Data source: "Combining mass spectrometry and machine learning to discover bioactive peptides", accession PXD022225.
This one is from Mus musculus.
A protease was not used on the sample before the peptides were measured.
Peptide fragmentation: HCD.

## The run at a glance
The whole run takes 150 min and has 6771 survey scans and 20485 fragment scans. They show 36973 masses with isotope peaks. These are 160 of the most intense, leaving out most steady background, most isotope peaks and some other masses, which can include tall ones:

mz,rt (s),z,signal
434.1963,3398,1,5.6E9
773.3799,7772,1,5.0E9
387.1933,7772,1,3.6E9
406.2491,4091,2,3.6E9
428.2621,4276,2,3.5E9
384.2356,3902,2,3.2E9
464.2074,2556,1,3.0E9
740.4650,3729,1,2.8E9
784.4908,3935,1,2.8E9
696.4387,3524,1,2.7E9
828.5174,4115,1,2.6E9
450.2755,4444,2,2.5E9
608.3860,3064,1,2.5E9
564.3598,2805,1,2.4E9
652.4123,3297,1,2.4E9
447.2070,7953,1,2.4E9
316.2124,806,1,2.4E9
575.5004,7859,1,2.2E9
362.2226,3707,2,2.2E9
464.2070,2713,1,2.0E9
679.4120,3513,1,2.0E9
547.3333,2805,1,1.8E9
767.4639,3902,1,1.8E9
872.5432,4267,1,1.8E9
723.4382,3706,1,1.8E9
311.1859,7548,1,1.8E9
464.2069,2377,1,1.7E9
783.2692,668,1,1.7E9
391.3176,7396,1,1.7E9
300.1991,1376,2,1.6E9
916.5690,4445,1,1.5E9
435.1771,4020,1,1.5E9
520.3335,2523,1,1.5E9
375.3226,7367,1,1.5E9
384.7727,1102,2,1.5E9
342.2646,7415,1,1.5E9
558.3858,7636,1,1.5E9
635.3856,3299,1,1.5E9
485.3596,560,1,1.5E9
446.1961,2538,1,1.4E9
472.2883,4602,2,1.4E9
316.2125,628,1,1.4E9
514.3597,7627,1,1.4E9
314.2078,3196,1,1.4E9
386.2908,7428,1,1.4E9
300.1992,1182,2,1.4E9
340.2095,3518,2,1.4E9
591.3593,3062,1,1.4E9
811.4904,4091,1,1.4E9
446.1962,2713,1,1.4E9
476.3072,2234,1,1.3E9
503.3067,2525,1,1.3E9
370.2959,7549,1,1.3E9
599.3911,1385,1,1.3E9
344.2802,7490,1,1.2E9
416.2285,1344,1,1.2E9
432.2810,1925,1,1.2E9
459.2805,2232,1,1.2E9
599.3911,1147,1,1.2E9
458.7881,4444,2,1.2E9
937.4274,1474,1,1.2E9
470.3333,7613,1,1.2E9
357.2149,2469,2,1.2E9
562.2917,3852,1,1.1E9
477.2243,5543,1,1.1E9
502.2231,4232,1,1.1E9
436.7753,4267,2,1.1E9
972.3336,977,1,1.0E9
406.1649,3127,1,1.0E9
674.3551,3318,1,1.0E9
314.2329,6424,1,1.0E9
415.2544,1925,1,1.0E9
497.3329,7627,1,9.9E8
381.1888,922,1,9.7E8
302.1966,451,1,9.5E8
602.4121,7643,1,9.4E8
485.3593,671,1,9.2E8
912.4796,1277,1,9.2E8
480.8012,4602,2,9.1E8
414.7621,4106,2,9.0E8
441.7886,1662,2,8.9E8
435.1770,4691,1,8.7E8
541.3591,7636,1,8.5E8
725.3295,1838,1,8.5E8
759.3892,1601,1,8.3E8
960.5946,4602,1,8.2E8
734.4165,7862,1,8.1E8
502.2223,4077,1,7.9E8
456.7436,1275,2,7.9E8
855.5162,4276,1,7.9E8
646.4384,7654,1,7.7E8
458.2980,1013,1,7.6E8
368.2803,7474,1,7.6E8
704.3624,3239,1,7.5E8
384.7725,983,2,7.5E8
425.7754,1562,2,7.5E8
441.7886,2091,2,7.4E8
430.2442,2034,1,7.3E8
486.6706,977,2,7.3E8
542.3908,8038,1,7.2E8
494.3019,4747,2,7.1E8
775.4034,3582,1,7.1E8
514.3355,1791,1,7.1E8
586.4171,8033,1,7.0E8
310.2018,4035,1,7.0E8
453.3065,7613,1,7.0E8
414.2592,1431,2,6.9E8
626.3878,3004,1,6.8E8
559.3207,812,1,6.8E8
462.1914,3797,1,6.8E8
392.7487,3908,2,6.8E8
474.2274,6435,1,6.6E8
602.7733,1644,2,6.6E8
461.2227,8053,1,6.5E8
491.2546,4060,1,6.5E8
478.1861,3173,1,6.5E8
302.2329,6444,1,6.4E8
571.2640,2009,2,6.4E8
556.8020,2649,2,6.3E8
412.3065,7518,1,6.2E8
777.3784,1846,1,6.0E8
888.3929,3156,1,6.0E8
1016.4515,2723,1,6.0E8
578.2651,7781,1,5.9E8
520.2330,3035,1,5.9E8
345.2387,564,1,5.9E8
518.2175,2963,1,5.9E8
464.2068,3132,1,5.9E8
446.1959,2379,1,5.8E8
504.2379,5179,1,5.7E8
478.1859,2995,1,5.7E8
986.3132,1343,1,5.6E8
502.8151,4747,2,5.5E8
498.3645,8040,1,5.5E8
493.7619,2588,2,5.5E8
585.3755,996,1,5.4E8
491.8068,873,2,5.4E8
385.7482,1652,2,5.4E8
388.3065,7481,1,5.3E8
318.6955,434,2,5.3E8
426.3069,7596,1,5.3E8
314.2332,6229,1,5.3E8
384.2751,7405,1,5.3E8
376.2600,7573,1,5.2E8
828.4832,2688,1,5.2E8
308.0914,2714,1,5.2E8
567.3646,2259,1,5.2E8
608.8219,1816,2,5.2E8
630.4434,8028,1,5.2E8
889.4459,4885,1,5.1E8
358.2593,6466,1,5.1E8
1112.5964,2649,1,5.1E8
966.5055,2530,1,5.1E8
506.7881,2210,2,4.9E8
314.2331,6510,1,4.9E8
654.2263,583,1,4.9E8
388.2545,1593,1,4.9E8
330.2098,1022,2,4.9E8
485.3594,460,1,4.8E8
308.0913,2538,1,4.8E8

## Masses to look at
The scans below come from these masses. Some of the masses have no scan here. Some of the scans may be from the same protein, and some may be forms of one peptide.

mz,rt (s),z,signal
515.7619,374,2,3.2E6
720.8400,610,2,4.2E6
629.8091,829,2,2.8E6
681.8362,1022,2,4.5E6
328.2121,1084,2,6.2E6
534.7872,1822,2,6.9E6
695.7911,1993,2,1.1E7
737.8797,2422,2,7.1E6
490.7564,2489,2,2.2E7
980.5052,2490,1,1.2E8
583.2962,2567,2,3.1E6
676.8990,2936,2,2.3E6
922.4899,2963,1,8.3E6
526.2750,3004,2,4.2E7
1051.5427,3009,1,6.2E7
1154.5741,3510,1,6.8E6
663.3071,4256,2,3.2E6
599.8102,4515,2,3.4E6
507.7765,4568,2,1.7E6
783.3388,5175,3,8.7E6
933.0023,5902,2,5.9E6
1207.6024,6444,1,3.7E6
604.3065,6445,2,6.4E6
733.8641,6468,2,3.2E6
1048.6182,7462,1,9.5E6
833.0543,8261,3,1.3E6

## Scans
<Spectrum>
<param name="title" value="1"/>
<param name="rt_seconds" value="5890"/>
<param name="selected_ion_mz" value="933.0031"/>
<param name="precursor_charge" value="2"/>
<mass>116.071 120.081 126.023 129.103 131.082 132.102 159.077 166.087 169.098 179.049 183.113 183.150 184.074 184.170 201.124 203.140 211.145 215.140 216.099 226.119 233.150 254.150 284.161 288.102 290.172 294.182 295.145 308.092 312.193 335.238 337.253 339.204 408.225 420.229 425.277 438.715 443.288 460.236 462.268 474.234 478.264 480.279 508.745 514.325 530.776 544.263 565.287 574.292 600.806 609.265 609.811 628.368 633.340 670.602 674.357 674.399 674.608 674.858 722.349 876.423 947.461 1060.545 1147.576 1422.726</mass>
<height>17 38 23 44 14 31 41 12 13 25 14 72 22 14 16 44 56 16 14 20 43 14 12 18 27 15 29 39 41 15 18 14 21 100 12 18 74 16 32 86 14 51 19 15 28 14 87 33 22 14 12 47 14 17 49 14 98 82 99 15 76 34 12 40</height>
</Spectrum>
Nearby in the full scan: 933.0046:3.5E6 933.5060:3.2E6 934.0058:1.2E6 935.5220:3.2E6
Peak identities: y1 = 132.10 | y2-H2O = 215.14 | y2 = 233.15 | b3-H2O = 284.16 | y4-H2O = 425.28 | y4 = 443.29 | b5 = 514.33 | b14 = 1422.73
Rank 1: STLVIAEHANDSLAPITL
Confidence: toss-up, 60%

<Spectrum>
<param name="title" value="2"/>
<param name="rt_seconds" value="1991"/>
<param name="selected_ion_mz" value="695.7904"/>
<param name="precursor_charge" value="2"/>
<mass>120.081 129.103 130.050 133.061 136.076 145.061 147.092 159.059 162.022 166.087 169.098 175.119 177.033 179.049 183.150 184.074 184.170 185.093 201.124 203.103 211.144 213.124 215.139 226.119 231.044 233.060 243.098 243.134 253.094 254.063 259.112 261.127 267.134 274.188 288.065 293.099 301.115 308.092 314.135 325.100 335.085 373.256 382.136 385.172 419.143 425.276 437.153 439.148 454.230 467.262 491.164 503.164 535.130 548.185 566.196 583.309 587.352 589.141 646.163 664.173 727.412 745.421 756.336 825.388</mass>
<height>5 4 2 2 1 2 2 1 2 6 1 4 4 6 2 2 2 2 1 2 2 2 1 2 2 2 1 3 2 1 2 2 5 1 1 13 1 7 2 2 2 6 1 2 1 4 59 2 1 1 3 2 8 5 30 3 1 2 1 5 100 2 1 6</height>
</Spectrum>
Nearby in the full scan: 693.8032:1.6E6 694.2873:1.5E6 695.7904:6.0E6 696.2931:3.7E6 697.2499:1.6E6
Peak identities: no assignments
Rank 1: unknown

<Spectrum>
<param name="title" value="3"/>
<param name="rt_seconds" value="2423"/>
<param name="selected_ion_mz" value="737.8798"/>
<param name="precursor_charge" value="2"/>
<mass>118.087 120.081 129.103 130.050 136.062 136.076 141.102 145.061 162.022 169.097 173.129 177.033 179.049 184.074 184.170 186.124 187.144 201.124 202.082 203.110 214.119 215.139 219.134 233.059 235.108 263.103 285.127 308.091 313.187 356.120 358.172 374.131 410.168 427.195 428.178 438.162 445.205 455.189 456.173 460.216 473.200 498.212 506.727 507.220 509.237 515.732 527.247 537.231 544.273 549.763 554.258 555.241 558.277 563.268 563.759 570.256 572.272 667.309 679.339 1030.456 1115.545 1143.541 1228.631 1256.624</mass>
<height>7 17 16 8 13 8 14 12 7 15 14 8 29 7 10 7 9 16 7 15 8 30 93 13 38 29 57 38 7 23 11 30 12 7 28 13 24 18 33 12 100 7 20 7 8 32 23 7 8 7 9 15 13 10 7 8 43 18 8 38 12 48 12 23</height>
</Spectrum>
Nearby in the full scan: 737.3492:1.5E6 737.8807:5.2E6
Peak identities: y1 = 118.09 | y2-H2O = 201.12 | y2 = 219.13 | b9-H2O++ = 506.73 | b9-NH3++ = 507.22 | b9++ = 515.73 | b10-H2O++ = 563.27 | b10-NH3++ = 563.76 | b10++ = 572.27 | b12++ = 679.34 | b9 = 1030.46 | a10 = 1115.55 | b10 = 1143.54 | a11 = 1228.63 | b11 = 1256.62
Rank 1: ADNQTRDTQLITV
Confidence: very likely, 90%

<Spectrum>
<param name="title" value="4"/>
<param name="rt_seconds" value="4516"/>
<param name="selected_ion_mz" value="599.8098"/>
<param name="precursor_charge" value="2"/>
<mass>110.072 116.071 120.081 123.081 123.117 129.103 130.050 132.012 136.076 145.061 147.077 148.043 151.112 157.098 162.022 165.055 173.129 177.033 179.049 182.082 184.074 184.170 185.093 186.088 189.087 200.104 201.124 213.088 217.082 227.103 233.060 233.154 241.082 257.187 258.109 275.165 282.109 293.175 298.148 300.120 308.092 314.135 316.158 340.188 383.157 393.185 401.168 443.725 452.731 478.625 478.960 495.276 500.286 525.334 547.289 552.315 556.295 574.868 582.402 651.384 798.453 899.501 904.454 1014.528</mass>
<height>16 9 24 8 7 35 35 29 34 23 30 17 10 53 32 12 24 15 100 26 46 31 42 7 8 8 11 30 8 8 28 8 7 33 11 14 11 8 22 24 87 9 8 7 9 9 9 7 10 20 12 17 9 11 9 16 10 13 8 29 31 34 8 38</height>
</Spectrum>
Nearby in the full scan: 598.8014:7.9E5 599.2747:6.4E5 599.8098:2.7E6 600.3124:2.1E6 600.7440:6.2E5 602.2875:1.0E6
Peak identities: Imm-F = 120.08 | Imm-Y = 136.08 | a2 = 157.10 | y1 = 182.08 | b2 = 185.09 | b3-H2O = 282.11 | b3 = 300.12 | internal PDT = 314.14 | b4-H2O = 383.16 | b4 = 401.17 | b8-H2O++ = 443.73 | b8++ = 452.73 | y9-H2O++ = 547.29 | y4 = 552.32 | y9++ = 556.30 | y5 = 651.38 | y6 = 798.45 | y7 = 899.50 | b8 = 904.45 | y8 = 1014.53
Rank 1: SPDTFVRTIY
Confidence: near certain, 99%

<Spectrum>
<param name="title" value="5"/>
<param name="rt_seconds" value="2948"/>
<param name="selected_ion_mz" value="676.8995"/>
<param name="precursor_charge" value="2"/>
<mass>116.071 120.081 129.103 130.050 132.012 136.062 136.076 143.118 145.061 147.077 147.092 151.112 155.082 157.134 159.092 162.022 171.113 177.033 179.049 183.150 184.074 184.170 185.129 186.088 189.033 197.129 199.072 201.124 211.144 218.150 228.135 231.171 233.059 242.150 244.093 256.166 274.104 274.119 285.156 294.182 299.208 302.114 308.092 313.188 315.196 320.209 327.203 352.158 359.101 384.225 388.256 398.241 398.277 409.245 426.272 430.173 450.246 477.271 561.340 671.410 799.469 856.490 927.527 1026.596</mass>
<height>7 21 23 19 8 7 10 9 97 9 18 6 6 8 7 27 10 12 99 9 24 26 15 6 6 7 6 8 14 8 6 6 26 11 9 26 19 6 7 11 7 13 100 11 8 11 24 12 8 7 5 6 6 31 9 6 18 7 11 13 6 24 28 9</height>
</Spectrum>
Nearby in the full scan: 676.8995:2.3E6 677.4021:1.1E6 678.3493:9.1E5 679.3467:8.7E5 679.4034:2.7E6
Peak identities: a2 = 157.13 | b2 = 185.13 | y2-NH3 = 201.12 | y2 = 218.15 | b3 = 256.17 | a4 = 299.21 | b4 = 327.20 | y4 = 388.26 | a5 = 398.28 | b5 = 426.27 | y7 = 671.41 | y9 = 799.47 | y10 = 856.49 | y11 = 927.53 | y12 = 1026.60
Rank 1: ALAAVAGGAPSVGIKA
Confidence: near certain, 99%

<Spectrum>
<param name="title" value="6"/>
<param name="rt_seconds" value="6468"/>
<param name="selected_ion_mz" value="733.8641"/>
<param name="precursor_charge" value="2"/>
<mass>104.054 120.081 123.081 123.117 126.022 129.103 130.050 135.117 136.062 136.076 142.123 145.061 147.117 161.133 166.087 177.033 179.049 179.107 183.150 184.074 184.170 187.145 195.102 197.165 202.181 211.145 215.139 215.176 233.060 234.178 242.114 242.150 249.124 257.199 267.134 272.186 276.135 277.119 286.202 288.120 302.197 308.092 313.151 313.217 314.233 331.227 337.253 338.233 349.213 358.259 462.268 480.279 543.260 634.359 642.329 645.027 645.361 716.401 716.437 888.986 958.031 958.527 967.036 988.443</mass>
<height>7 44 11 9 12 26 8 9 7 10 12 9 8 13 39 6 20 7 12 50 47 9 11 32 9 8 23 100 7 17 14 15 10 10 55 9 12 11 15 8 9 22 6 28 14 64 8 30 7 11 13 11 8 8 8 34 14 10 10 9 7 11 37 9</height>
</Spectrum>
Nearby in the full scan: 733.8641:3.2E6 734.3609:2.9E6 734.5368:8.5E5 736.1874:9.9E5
Peak identities: Imm-M = 104.05 | Imm-F = 120.08 | y1 = 166.09 | b3-H2O = 242.11 | y2-H2O = 249.12 | y2 = 267.13 | b4-H2O = 313.15 | b10 = 988.44
Rank 1: ASTADPLSNMVLTF
Confidence: toss-up, 60%

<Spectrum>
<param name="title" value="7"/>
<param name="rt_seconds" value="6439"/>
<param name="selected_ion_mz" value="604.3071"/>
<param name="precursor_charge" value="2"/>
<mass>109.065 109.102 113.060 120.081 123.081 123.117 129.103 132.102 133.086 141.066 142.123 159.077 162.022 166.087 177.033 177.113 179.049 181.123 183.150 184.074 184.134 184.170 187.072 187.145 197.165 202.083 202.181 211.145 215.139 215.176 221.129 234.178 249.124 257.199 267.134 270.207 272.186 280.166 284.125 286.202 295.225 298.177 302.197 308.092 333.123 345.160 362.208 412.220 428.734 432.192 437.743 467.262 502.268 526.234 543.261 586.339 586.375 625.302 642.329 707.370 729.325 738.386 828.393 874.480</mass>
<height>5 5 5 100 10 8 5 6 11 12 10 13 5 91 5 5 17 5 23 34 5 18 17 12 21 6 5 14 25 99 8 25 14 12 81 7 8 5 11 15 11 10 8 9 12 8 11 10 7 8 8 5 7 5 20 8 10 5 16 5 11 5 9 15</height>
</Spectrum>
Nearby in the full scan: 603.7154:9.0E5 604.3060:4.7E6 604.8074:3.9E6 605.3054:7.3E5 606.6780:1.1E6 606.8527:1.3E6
Peak identities: Imm-F = 120.08 | a2 = 159.08 | y1 = 166.09 | b2 = 187.07 | y2-H2O = 249.12 | y2 = 267.13 | internal PLS-H2O = 280.17 | b3 = 284.13 | internal PLS = 298.18 | internal SNM = 333.12 | internal NMV = 345.16 | y3-H2O = 362.21 | internal PLSN = 412.22 | internal SNMV = 432.19 | internal PLSNM = 543.26 | internal PLSNMV = 642.33 | b7 = 729.33 | b8 = 828.39
Rank 1: ADPLSNMVLTF
Confidence: near certain, 99%

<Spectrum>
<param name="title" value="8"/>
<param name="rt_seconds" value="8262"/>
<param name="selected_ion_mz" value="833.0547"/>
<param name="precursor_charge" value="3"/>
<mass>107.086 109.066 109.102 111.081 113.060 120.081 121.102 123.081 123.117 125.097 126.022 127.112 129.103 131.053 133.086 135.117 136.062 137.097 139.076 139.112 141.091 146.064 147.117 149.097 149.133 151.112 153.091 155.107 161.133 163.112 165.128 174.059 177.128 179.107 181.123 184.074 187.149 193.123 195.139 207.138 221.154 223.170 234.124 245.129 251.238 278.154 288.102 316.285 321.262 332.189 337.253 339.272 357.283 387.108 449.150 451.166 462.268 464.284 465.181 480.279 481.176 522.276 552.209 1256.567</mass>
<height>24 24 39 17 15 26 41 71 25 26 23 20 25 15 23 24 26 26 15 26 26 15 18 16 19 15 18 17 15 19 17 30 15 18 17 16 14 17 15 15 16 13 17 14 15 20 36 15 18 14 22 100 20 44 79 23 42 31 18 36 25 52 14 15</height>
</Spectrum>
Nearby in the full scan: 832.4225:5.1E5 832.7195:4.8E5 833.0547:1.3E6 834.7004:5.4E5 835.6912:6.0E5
Peak identities: no assignments
Rank 1: unidentified

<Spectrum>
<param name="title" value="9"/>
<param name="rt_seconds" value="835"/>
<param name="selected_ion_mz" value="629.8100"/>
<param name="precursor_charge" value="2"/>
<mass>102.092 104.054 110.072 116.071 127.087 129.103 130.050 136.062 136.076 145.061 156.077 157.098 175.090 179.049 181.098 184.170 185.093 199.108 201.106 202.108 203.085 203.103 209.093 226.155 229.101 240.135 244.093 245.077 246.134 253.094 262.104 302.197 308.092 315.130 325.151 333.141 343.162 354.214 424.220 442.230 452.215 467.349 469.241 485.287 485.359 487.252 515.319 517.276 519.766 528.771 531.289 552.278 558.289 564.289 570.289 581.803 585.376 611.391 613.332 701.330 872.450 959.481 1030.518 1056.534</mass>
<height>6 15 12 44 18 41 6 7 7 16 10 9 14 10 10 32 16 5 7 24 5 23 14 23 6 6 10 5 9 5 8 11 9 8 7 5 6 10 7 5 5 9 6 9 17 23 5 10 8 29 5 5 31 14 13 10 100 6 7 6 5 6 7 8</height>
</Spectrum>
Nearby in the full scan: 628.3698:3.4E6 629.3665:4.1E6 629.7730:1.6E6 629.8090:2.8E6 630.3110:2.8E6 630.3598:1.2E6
Peak identities: Imm-M = 104.05 | a2 = 201.11 | b2 = 229.10 | y3-H2O = 315.13 | y3 = 333.14 | y5 = 558.29 | y11++ = 564.29 | b7 = 701.33 | y10 = 1030.52
Rank 1: MPSGTVQPKQDA
Confidence: very likely, 90%

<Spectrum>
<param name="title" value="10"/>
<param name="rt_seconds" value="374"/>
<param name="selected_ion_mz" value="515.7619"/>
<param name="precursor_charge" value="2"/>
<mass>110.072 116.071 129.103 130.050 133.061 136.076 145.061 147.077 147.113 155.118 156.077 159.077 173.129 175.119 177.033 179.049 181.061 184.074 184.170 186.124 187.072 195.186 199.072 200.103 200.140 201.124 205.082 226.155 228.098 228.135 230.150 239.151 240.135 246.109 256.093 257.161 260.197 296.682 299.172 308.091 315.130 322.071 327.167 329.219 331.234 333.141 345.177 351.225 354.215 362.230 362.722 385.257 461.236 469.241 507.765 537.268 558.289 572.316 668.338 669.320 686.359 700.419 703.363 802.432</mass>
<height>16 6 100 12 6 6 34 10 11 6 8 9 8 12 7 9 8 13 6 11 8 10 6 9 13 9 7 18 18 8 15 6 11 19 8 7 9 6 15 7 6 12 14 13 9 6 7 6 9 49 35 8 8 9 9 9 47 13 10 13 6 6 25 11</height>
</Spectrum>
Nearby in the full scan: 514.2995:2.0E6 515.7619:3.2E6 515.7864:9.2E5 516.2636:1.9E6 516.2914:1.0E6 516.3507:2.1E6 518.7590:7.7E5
Peak identities: b2 = 145.06 | y2-H2O = 187.07 | y2 = 205.08 | b3-H2O = 228.10 | b3 = 246.11 | y3-H2O = 315.13 | b4-H2O = 327.17 | y3 = 333.14 | b4 = 345.18 | internal QPK = 354.22 | y4 = 461.24 | internal PKQD = 469.24 | y5 = 558.29 | y6-H2O = 668.34 | y6-NH3 = 669.32
Rank 1: SGTVQPKQDA
Confidence: near certain, 99%

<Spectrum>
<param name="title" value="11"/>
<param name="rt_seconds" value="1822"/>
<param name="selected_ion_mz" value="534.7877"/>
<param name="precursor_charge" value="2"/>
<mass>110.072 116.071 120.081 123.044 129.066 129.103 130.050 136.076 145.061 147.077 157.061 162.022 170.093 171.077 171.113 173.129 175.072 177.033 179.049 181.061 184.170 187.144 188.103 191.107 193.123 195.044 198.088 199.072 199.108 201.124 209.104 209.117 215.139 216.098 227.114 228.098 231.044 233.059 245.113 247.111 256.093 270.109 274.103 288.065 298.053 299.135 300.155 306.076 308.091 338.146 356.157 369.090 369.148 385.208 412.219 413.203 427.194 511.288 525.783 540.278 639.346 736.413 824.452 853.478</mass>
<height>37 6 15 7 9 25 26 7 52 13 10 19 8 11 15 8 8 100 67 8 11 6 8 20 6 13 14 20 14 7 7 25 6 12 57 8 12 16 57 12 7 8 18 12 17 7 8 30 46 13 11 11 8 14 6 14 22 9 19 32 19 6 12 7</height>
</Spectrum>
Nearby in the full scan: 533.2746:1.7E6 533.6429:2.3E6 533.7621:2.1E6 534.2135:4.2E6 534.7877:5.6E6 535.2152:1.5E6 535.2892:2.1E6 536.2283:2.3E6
Peak identities: Imm-H = 110.07 | a2 = 188.10 | b2-H2O = 198.09 | b2-NH3 = 199.07 | y2-H2O = 209.10 | b2 = 216.10 | y2 = 227.11 | b3-H2O = 299.14 | y3-H2O = 338.15 | y3 = 356.16 | b4-H2O = 412.22 | b4-NH3 = 413.20 | y4 = 427.19 | b5-H2O = 511.29 | prec-H2O++ = 525.78 | y5 = 540.28 | y6 = 639.35 | b8-H2O = 824.45 | y8 = 853.48
Rank 1: QSTLVIAEHA
Confidence: near certain, 99%

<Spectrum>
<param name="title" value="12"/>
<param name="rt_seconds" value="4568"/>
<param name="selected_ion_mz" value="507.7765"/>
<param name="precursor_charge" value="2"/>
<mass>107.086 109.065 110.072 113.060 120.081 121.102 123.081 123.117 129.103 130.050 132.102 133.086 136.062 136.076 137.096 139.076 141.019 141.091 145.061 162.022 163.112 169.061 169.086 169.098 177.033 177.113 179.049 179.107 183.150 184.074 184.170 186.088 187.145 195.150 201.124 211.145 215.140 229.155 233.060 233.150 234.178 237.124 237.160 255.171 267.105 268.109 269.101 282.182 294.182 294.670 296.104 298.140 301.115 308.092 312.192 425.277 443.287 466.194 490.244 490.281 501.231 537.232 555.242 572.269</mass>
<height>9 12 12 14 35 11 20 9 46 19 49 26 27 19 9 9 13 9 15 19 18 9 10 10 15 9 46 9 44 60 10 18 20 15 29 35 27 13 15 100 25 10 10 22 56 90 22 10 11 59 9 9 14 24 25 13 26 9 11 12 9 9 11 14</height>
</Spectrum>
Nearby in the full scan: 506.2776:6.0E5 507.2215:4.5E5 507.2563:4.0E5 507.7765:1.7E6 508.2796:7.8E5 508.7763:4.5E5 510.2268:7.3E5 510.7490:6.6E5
Peak identities: y1 = 132.10 | b2-NH3 = 169.06 | b2 = 186.09 | y2-H2O = 215.14 | y2 = 233.15 | internal LAP = 282.18 | internal PIT-H2O = 294.18 | b3 = 301.12 | internal PIT = 312.19 | y4-H2O = 425.28 | y4 = 443.29 | b5 = 501.23 | b6-NH3 = 555.24 | b6 = 572.27
Rank 1: ANDSLAPITL
Confidence: near certain, 99%

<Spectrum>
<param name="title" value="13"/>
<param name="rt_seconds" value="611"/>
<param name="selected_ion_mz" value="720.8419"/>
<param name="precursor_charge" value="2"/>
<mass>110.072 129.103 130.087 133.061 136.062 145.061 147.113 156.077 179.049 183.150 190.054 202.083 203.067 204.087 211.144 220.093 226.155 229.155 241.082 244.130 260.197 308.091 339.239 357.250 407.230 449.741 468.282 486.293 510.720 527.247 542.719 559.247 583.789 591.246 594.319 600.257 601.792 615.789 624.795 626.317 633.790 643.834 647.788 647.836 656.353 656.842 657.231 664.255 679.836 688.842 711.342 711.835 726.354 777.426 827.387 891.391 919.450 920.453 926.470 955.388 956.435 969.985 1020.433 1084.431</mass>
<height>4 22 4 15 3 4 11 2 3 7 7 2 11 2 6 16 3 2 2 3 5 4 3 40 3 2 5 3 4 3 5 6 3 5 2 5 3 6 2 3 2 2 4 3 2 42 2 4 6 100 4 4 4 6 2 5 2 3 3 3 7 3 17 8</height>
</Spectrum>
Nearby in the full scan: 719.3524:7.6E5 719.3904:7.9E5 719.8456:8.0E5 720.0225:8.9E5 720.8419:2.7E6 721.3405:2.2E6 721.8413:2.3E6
Peak identities: Imm-H = 110.07 | y1-H2O = 129.10 | y1-NH3 = 130.09 | y1 = 147.11 | b2 = 202.08 | y2 = 260.20 | y3-H2O = 339.24 | y3 = 357.25 | y4-H2O = 468.28 | y4 = 486.29 | b10++ = 542.72 | b11++ = 591.25 | b6-CH4SO = 600.26 | b12++ = 647.79 | b6 = 664.26 | prec-CH4SO++ = 688.84 | prec-H2O++ = 711.84 | y7 = 777.43 | b9-CH4SO = 891.39 | b9 = 955.39 | b10-CH4SO = 1020.43 | b10 = 1084.43
Rank 1: SNEVM(+15.99)SPHGEPIK
Confidence: near certain, 99%

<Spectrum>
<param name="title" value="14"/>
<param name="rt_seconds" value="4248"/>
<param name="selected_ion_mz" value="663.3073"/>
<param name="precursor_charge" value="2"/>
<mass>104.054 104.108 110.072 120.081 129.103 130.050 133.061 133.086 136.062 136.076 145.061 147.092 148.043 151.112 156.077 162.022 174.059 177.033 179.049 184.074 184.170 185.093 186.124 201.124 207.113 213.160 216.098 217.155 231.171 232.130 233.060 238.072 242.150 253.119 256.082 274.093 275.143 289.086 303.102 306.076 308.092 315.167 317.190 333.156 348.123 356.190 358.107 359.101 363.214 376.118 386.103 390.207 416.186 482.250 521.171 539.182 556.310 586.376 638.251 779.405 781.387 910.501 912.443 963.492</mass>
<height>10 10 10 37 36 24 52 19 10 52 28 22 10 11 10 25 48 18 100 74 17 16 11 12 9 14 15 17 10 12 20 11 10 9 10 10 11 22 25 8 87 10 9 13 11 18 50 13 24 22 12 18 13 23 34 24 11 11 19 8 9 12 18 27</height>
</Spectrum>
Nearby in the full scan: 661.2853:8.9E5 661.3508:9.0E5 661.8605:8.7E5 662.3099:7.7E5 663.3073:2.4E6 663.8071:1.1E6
Peak identities: Imm-M = 104.05 | y1 = 133.06 | Imm-Y = 136.08 | b1 = 174.06 | y2 = 232.13 | b2 = 289.09 | internal TNV = 315.17 | a3 = 348.12 | b3-H2O = 358.11 | b3 = 376.12 | b4-H2O = 521.17 | b4 = 539.18 | b5 = 638.25
Rank 1: (+42.01)-MDSYVIQTNVN
Confidence: near certain, 99%

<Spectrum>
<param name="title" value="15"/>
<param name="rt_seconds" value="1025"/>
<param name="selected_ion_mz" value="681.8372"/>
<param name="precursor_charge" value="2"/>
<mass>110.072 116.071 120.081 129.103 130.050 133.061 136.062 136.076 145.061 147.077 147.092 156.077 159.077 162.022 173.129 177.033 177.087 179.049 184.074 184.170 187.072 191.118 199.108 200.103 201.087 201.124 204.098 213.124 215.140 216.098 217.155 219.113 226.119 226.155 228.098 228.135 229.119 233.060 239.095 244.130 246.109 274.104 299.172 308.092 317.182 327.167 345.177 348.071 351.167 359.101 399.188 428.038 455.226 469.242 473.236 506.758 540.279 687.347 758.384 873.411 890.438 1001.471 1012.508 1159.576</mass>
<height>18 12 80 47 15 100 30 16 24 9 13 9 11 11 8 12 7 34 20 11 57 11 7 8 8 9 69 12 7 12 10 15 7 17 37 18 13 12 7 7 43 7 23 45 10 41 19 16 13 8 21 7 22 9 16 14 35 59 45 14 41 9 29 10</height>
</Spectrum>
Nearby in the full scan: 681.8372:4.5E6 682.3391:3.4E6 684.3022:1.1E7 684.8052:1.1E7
Against scan 10, the neutral mass is about 332.15 Da heavier. Shared peaks include that scan's b2, b3 and b4. Moved by the same mass: that scan's y5 to 890.44 (y8 here).
Peak identities: Imm-F = 120.08 | y1 = 133.06 | b2 = 145.06 | internal GT = 159.08 | internal TV-CO = 173.13 | y2-NH3 = 187.07 | internal AF-CO = 191.12 | internal TV = 201.12 | y2 = 204.10 | internal AF = 219.11 | internal QP = 226.12 | internal PK = 226.16 | b3-H2O = 228.10 | internal VQ = 228.14 | b3 = 246.11 | a4 = 317.18 | b4-H2O = 327.17 | b4 = 345.18 | y3 = 351.17 | b5-H2O = 455.23 | internal PKQD = 469.24 | b5 = 473.24 | b10++ = 506.76 | internal PKQDA = 540.28 | internal PKQDAF = 687.35 | y8-NH3 = 873.41 | y8 = 890.44 | y9-NH3 = 1001.47 | b10 = 1012.51 | b11 = 1159.58
Rank 1: SGTVQPKQDAFAN
Confidence: near certain, 99%

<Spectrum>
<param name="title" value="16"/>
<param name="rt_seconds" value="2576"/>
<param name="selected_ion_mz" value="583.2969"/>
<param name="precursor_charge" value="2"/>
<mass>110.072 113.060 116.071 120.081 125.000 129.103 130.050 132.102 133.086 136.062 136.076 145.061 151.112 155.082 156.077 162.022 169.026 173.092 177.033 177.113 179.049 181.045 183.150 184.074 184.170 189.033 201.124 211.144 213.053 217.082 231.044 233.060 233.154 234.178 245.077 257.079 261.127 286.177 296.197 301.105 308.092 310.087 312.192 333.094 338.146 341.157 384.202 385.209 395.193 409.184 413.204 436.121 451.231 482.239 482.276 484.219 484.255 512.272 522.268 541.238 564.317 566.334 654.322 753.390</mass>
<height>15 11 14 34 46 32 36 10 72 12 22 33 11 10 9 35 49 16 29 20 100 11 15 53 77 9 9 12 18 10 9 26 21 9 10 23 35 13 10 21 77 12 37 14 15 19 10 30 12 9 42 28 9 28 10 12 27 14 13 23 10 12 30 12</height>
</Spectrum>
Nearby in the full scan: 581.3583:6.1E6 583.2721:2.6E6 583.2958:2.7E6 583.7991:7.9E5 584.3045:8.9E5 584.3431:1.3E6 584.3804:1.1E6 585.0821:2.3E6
Peak identities: Imm-H = 110.07 | y3 = 341.16 | a4 = 385.21 | b4-H2O = 395.19 | b4 = 413.20 | b5 = 512.27 | y5 = 541.24 | y6 = 654.32 | y7 = 753.39
Rank 1: (-17.03)-QSTLVIAEHAN
Confidence: very likely, 90%

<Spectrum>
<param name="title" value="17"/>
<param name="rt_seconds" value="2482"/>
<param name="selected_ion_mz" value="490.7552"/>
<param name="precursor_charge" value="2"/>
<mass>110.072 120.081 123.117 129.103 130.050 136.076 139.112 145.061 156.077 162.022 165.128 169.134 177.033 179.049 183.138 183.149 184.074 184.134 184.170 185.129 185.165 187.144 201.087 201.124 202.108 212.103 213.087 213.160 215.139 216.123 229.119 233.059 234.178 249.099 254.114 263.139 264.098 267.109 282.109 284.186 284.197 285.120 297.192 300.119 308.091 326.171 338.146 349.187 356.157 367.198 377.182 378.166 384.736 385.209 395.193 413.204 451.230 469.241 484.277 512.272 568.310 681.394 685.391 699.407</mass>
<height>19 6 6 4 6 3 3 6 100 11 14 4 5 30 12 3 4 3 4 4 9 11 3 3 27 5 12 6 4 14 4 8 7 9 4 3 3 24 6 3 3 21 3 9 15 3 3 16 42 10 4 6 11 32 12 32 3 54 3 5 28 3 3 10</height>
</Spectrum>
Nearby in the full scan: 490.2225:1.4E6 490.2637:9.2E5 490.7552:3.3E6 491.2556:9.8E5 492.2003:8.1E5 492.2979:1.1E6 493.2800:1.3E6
Against scan 16, this peptide measures about 185.08 Da lighter. Shared peaks include that scan's b4 and b5. Shifted by that mass: that scan's y3 to 156.08 (y1 here), y5 to 356.16 (y3 here), y6 to 469.24 (y4 here), y7 to 568.31 (y5 here).
Peak identities: Imm-H = 110.07 | y1 = 156.08 | internal IA = 185.13 | internal LV-CO = 185.17 | internal TL-CO = 187.14 | internal AE = 201.09 | internal LV = 213.16 | internal TL = 215.14 | y2-H2O = 267.11 | b3-H2O = 282.11 | internal VIA = 284.20 | y2 = 285.12 | b3 = 300.12 | y3-H2O = 338.15 | y3 = 356.16 | a4 = 385.21 | b4-H2O = 395.19 | b4 = 413.20 | y4-H2O = 451.23 | y4 = 469.24 | a5 = 484.28 | b5 = 512.27 | y5 = 568.31 | y6 = 681.39
Rank 1: (-17.03)-QSTLVIAEH
Confidence: near certain, 99%

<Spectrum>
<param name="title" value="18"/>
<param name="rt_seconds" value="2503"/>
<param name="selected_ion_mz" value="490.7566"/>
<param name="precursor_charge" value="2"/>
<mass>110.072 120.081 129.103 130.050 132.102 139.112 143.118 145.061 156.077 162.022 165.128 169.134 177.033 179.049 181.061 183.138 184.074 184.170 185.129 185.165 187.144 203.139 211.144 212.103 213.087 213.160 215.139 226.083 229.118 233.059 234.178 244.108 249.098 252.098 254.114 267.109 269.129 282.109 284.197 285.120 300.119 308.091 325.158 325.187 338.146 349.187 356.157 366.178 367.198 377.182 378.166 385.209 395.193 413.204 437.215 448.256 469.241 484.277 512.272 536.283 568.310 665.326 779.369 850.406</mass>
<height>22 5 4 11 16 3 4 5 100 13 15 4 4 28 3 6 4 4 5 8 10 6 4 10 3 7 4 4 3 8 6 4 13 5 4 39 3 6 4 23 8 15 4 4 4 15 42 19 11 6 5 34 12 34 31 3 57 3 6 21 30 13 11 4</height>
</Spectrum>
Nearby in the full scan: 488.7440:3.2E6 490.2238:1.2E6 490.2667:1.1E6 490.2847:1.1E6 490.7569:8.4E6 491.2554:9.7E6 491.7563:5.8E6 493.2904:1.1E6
The same precursor as scan 17 and at about the same time. Shared peaks include that scan's b3, b4, b5, y1, y2, y3, y4 and y5.
Peak identities: Imm-H = 110.07 | y1 = 156.08 | b2-H2O = 181.06 | internal IA = 185.13 | internal LV-CO = 185.17 | internal TL-CO = 187.14 | internal LV = 213.16 | internal TL = 215.14 | y2-H2O = 267.11 | b3-H2O = 282.11 | internal VIA = 284.20 | y2 = 285.12 | b3 = 300.12 | y3-H2O = 338.15 | y3 = 356.16 | a4 = 385.21 | b4-H2O = 395.19 | b4 = 413.20 | y4 = 469.24 | a5 = 484.28 | b5 = 512.27 | y5 = 568.31
Rank 1: (-17.03)-QSTLVIAEH
Confidence: near certain, 99%

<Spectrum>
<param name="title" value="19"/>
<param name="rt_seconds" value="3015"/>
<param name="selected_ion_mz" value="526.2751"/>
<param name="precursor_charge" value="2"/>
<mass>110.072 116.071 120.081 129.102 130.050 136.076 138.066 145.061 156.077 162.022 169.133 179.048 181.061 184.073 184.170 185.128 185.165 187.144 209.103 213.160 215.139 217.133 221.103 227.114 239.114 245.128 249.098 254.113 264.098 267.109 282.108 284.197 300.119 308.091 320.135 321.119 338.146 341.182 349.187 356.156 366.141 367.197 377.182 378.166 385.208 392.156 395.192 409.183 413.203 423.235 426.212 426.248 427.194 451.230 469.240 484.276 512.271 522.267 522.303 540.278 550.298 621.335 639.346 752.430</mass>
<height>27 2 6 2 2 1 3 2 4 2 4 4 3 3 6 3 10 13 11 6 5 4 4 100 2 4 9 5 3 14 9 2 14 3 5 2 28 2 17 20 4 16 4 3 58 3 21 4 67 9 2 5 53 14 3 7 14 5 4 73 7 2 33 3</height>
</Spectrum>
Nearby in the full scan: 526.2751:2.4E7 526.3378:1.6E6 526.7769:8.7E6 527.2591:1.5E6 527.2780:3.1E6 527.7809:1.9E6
Relative to scan 11, this peptide measures about 17.03 Da lighter. The peaks in common include that scan's y2, y3, y4, y5 and y6.
Peak identities: Imm-H = 110.07 | b2-H2O = 181.06 | internal IA = 185.13 | internal LV-CO = 185.17 | internal TL-CO = 187.14 | y2-H2O = 209.10 | internal LV = 213.16 | internal TL = 215.14 | y2 = 227.11 | internal EH-CO = 239.11 | internal EH-H2O = 249.10 | internal EH = 267.11 | b3-H2O = 282.11 | internal VIA = 284.20 | b3 = 300.12 | y3-H2O = 338.15 | y3 = 356.16 | a4 = 385.21 | b4-H2O = 395.19 | y4-H2O = 409.18 | b4 = 413.20 | y4 = 427.19 | internal IAEH = 451.23 | a5 = 484.28 | b5 = 512.27 | y5-H2O = 522.27 | y5 = 540.28 | y6-H2O = 621.34 | y6 = 639.35 | y7 = 752.43
Rank 1: (-17.03)-QSTLVIAEHA
Confidence: near certain, 99%

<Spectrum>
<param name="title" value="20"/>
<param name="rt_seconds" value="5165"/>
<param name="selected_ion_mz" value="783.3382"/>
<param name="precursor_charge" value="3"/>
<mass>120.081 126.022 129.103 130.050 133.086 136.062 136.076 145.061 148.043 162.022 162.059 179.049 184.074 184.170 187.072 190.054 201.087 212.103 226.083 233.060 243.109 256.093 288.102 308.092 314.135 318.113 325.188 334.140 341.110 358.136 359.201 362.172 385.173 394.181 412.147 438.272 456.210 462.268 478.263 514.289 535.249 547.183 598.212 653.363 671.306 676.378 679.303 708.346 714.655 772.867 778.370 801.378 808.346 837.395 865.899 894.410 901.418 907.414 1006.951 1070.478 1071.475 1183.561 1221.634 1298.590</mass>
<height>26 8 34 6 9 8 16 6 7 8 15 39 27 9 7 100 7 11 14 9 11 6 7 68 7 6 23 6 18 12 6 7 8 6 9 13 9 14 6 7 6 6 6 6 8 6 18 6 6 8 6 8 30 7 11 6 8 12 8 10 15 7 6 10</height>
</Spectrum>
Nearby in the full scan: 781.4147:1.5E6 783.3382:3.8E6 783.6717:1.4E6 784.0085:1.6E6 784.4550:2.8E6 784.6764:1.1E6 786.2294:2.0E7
Peak identities: no assignments
Rank 1: no peptide assigned

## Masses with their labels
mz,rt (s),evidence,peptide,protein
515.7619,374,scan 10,SGTVQPKQDA,Clint1
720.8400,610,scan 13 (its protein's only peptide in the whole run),SNEVM(+15.99)SPHGEPIK,Gucy1a1 (rests on one peptide)
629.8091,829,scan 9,MPSGTVQPKQDA,Clint1
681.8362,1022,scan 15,SGTVQPKQDAFAN,Clint1
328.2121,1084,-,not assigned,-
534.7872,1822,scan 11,QSTLVIAEHA,Etfa
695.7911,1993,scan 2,not assigned,-
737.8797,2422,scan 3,ADNQTRDTQLITV,Ndufs4
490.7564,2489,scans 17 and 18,(-17.03)-QSTLVIAEH,Etfa
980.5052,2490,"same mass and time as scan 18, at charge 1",(-17.03)-QSTLVIAEH,Etfa
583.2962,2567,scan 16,(-17.03)-QSTLVIAEHAN,Etfa
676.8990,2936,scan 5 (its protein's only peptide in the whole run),ALAAVAGGAPSVGIKA,Psma2 (rests on one peptide)
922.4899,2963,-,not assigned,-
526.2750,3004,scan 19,(-17.03)-QSTLVIAEHA,Etfa
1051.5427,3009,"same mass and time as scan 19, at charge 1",(-17.03)-QSTLVIAEHA,Etfa
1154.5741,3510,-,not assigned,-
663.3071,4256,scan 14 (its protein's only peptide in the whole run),(+42.01)-MDSYVIQTNVN,Tat (rests on one peptide)
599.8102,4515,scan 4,SPDTFVRTIY,Etfa
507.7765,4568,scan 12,ANDSLAPITL,Etfa
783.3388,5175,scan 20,not assigned,-
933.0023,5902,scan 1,STLVIAEHANDSLAPITL (uncertain),"Etfa, if the peptide is right"
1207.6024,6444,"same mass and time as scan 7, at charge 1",ADPLSNMVLTF,Ndufs4
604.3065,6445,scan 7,ADPLSNMVLTF,Ndufs4
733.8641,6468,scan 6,ASTADPLSNMVLTF (uncertain),"Ndufs4, if the peptide is right"
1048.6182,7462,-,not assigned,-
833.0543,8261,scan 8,not assigned,-

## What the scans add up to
- Scans 3 and 7: 2 peptides of NADH dehydrogenase [ubiquinone] iron-sulfur protein 4, mitochondrial (Ndufs4, Q9CXZ1). These scans cover residues 43-55 and 118-128 of its 175 residues. Scan 6 may belong here too.
- Scans 4, 11, 12, 16, 17, 18 and 19: 5 peptides of Electron transfer flavoprotein subunit alpha, mitochondrial (Etfa, Q99LC5). These scans cover residues 20-38 and 140-149 of its 333 residues. Scan 1 may belong here too.
- Scans 9, 10 and 15: 3 peptides of Clathrin interactor 1 (Clint1, Q99KN9). These scans cover residues 611-625 of its 631 residues.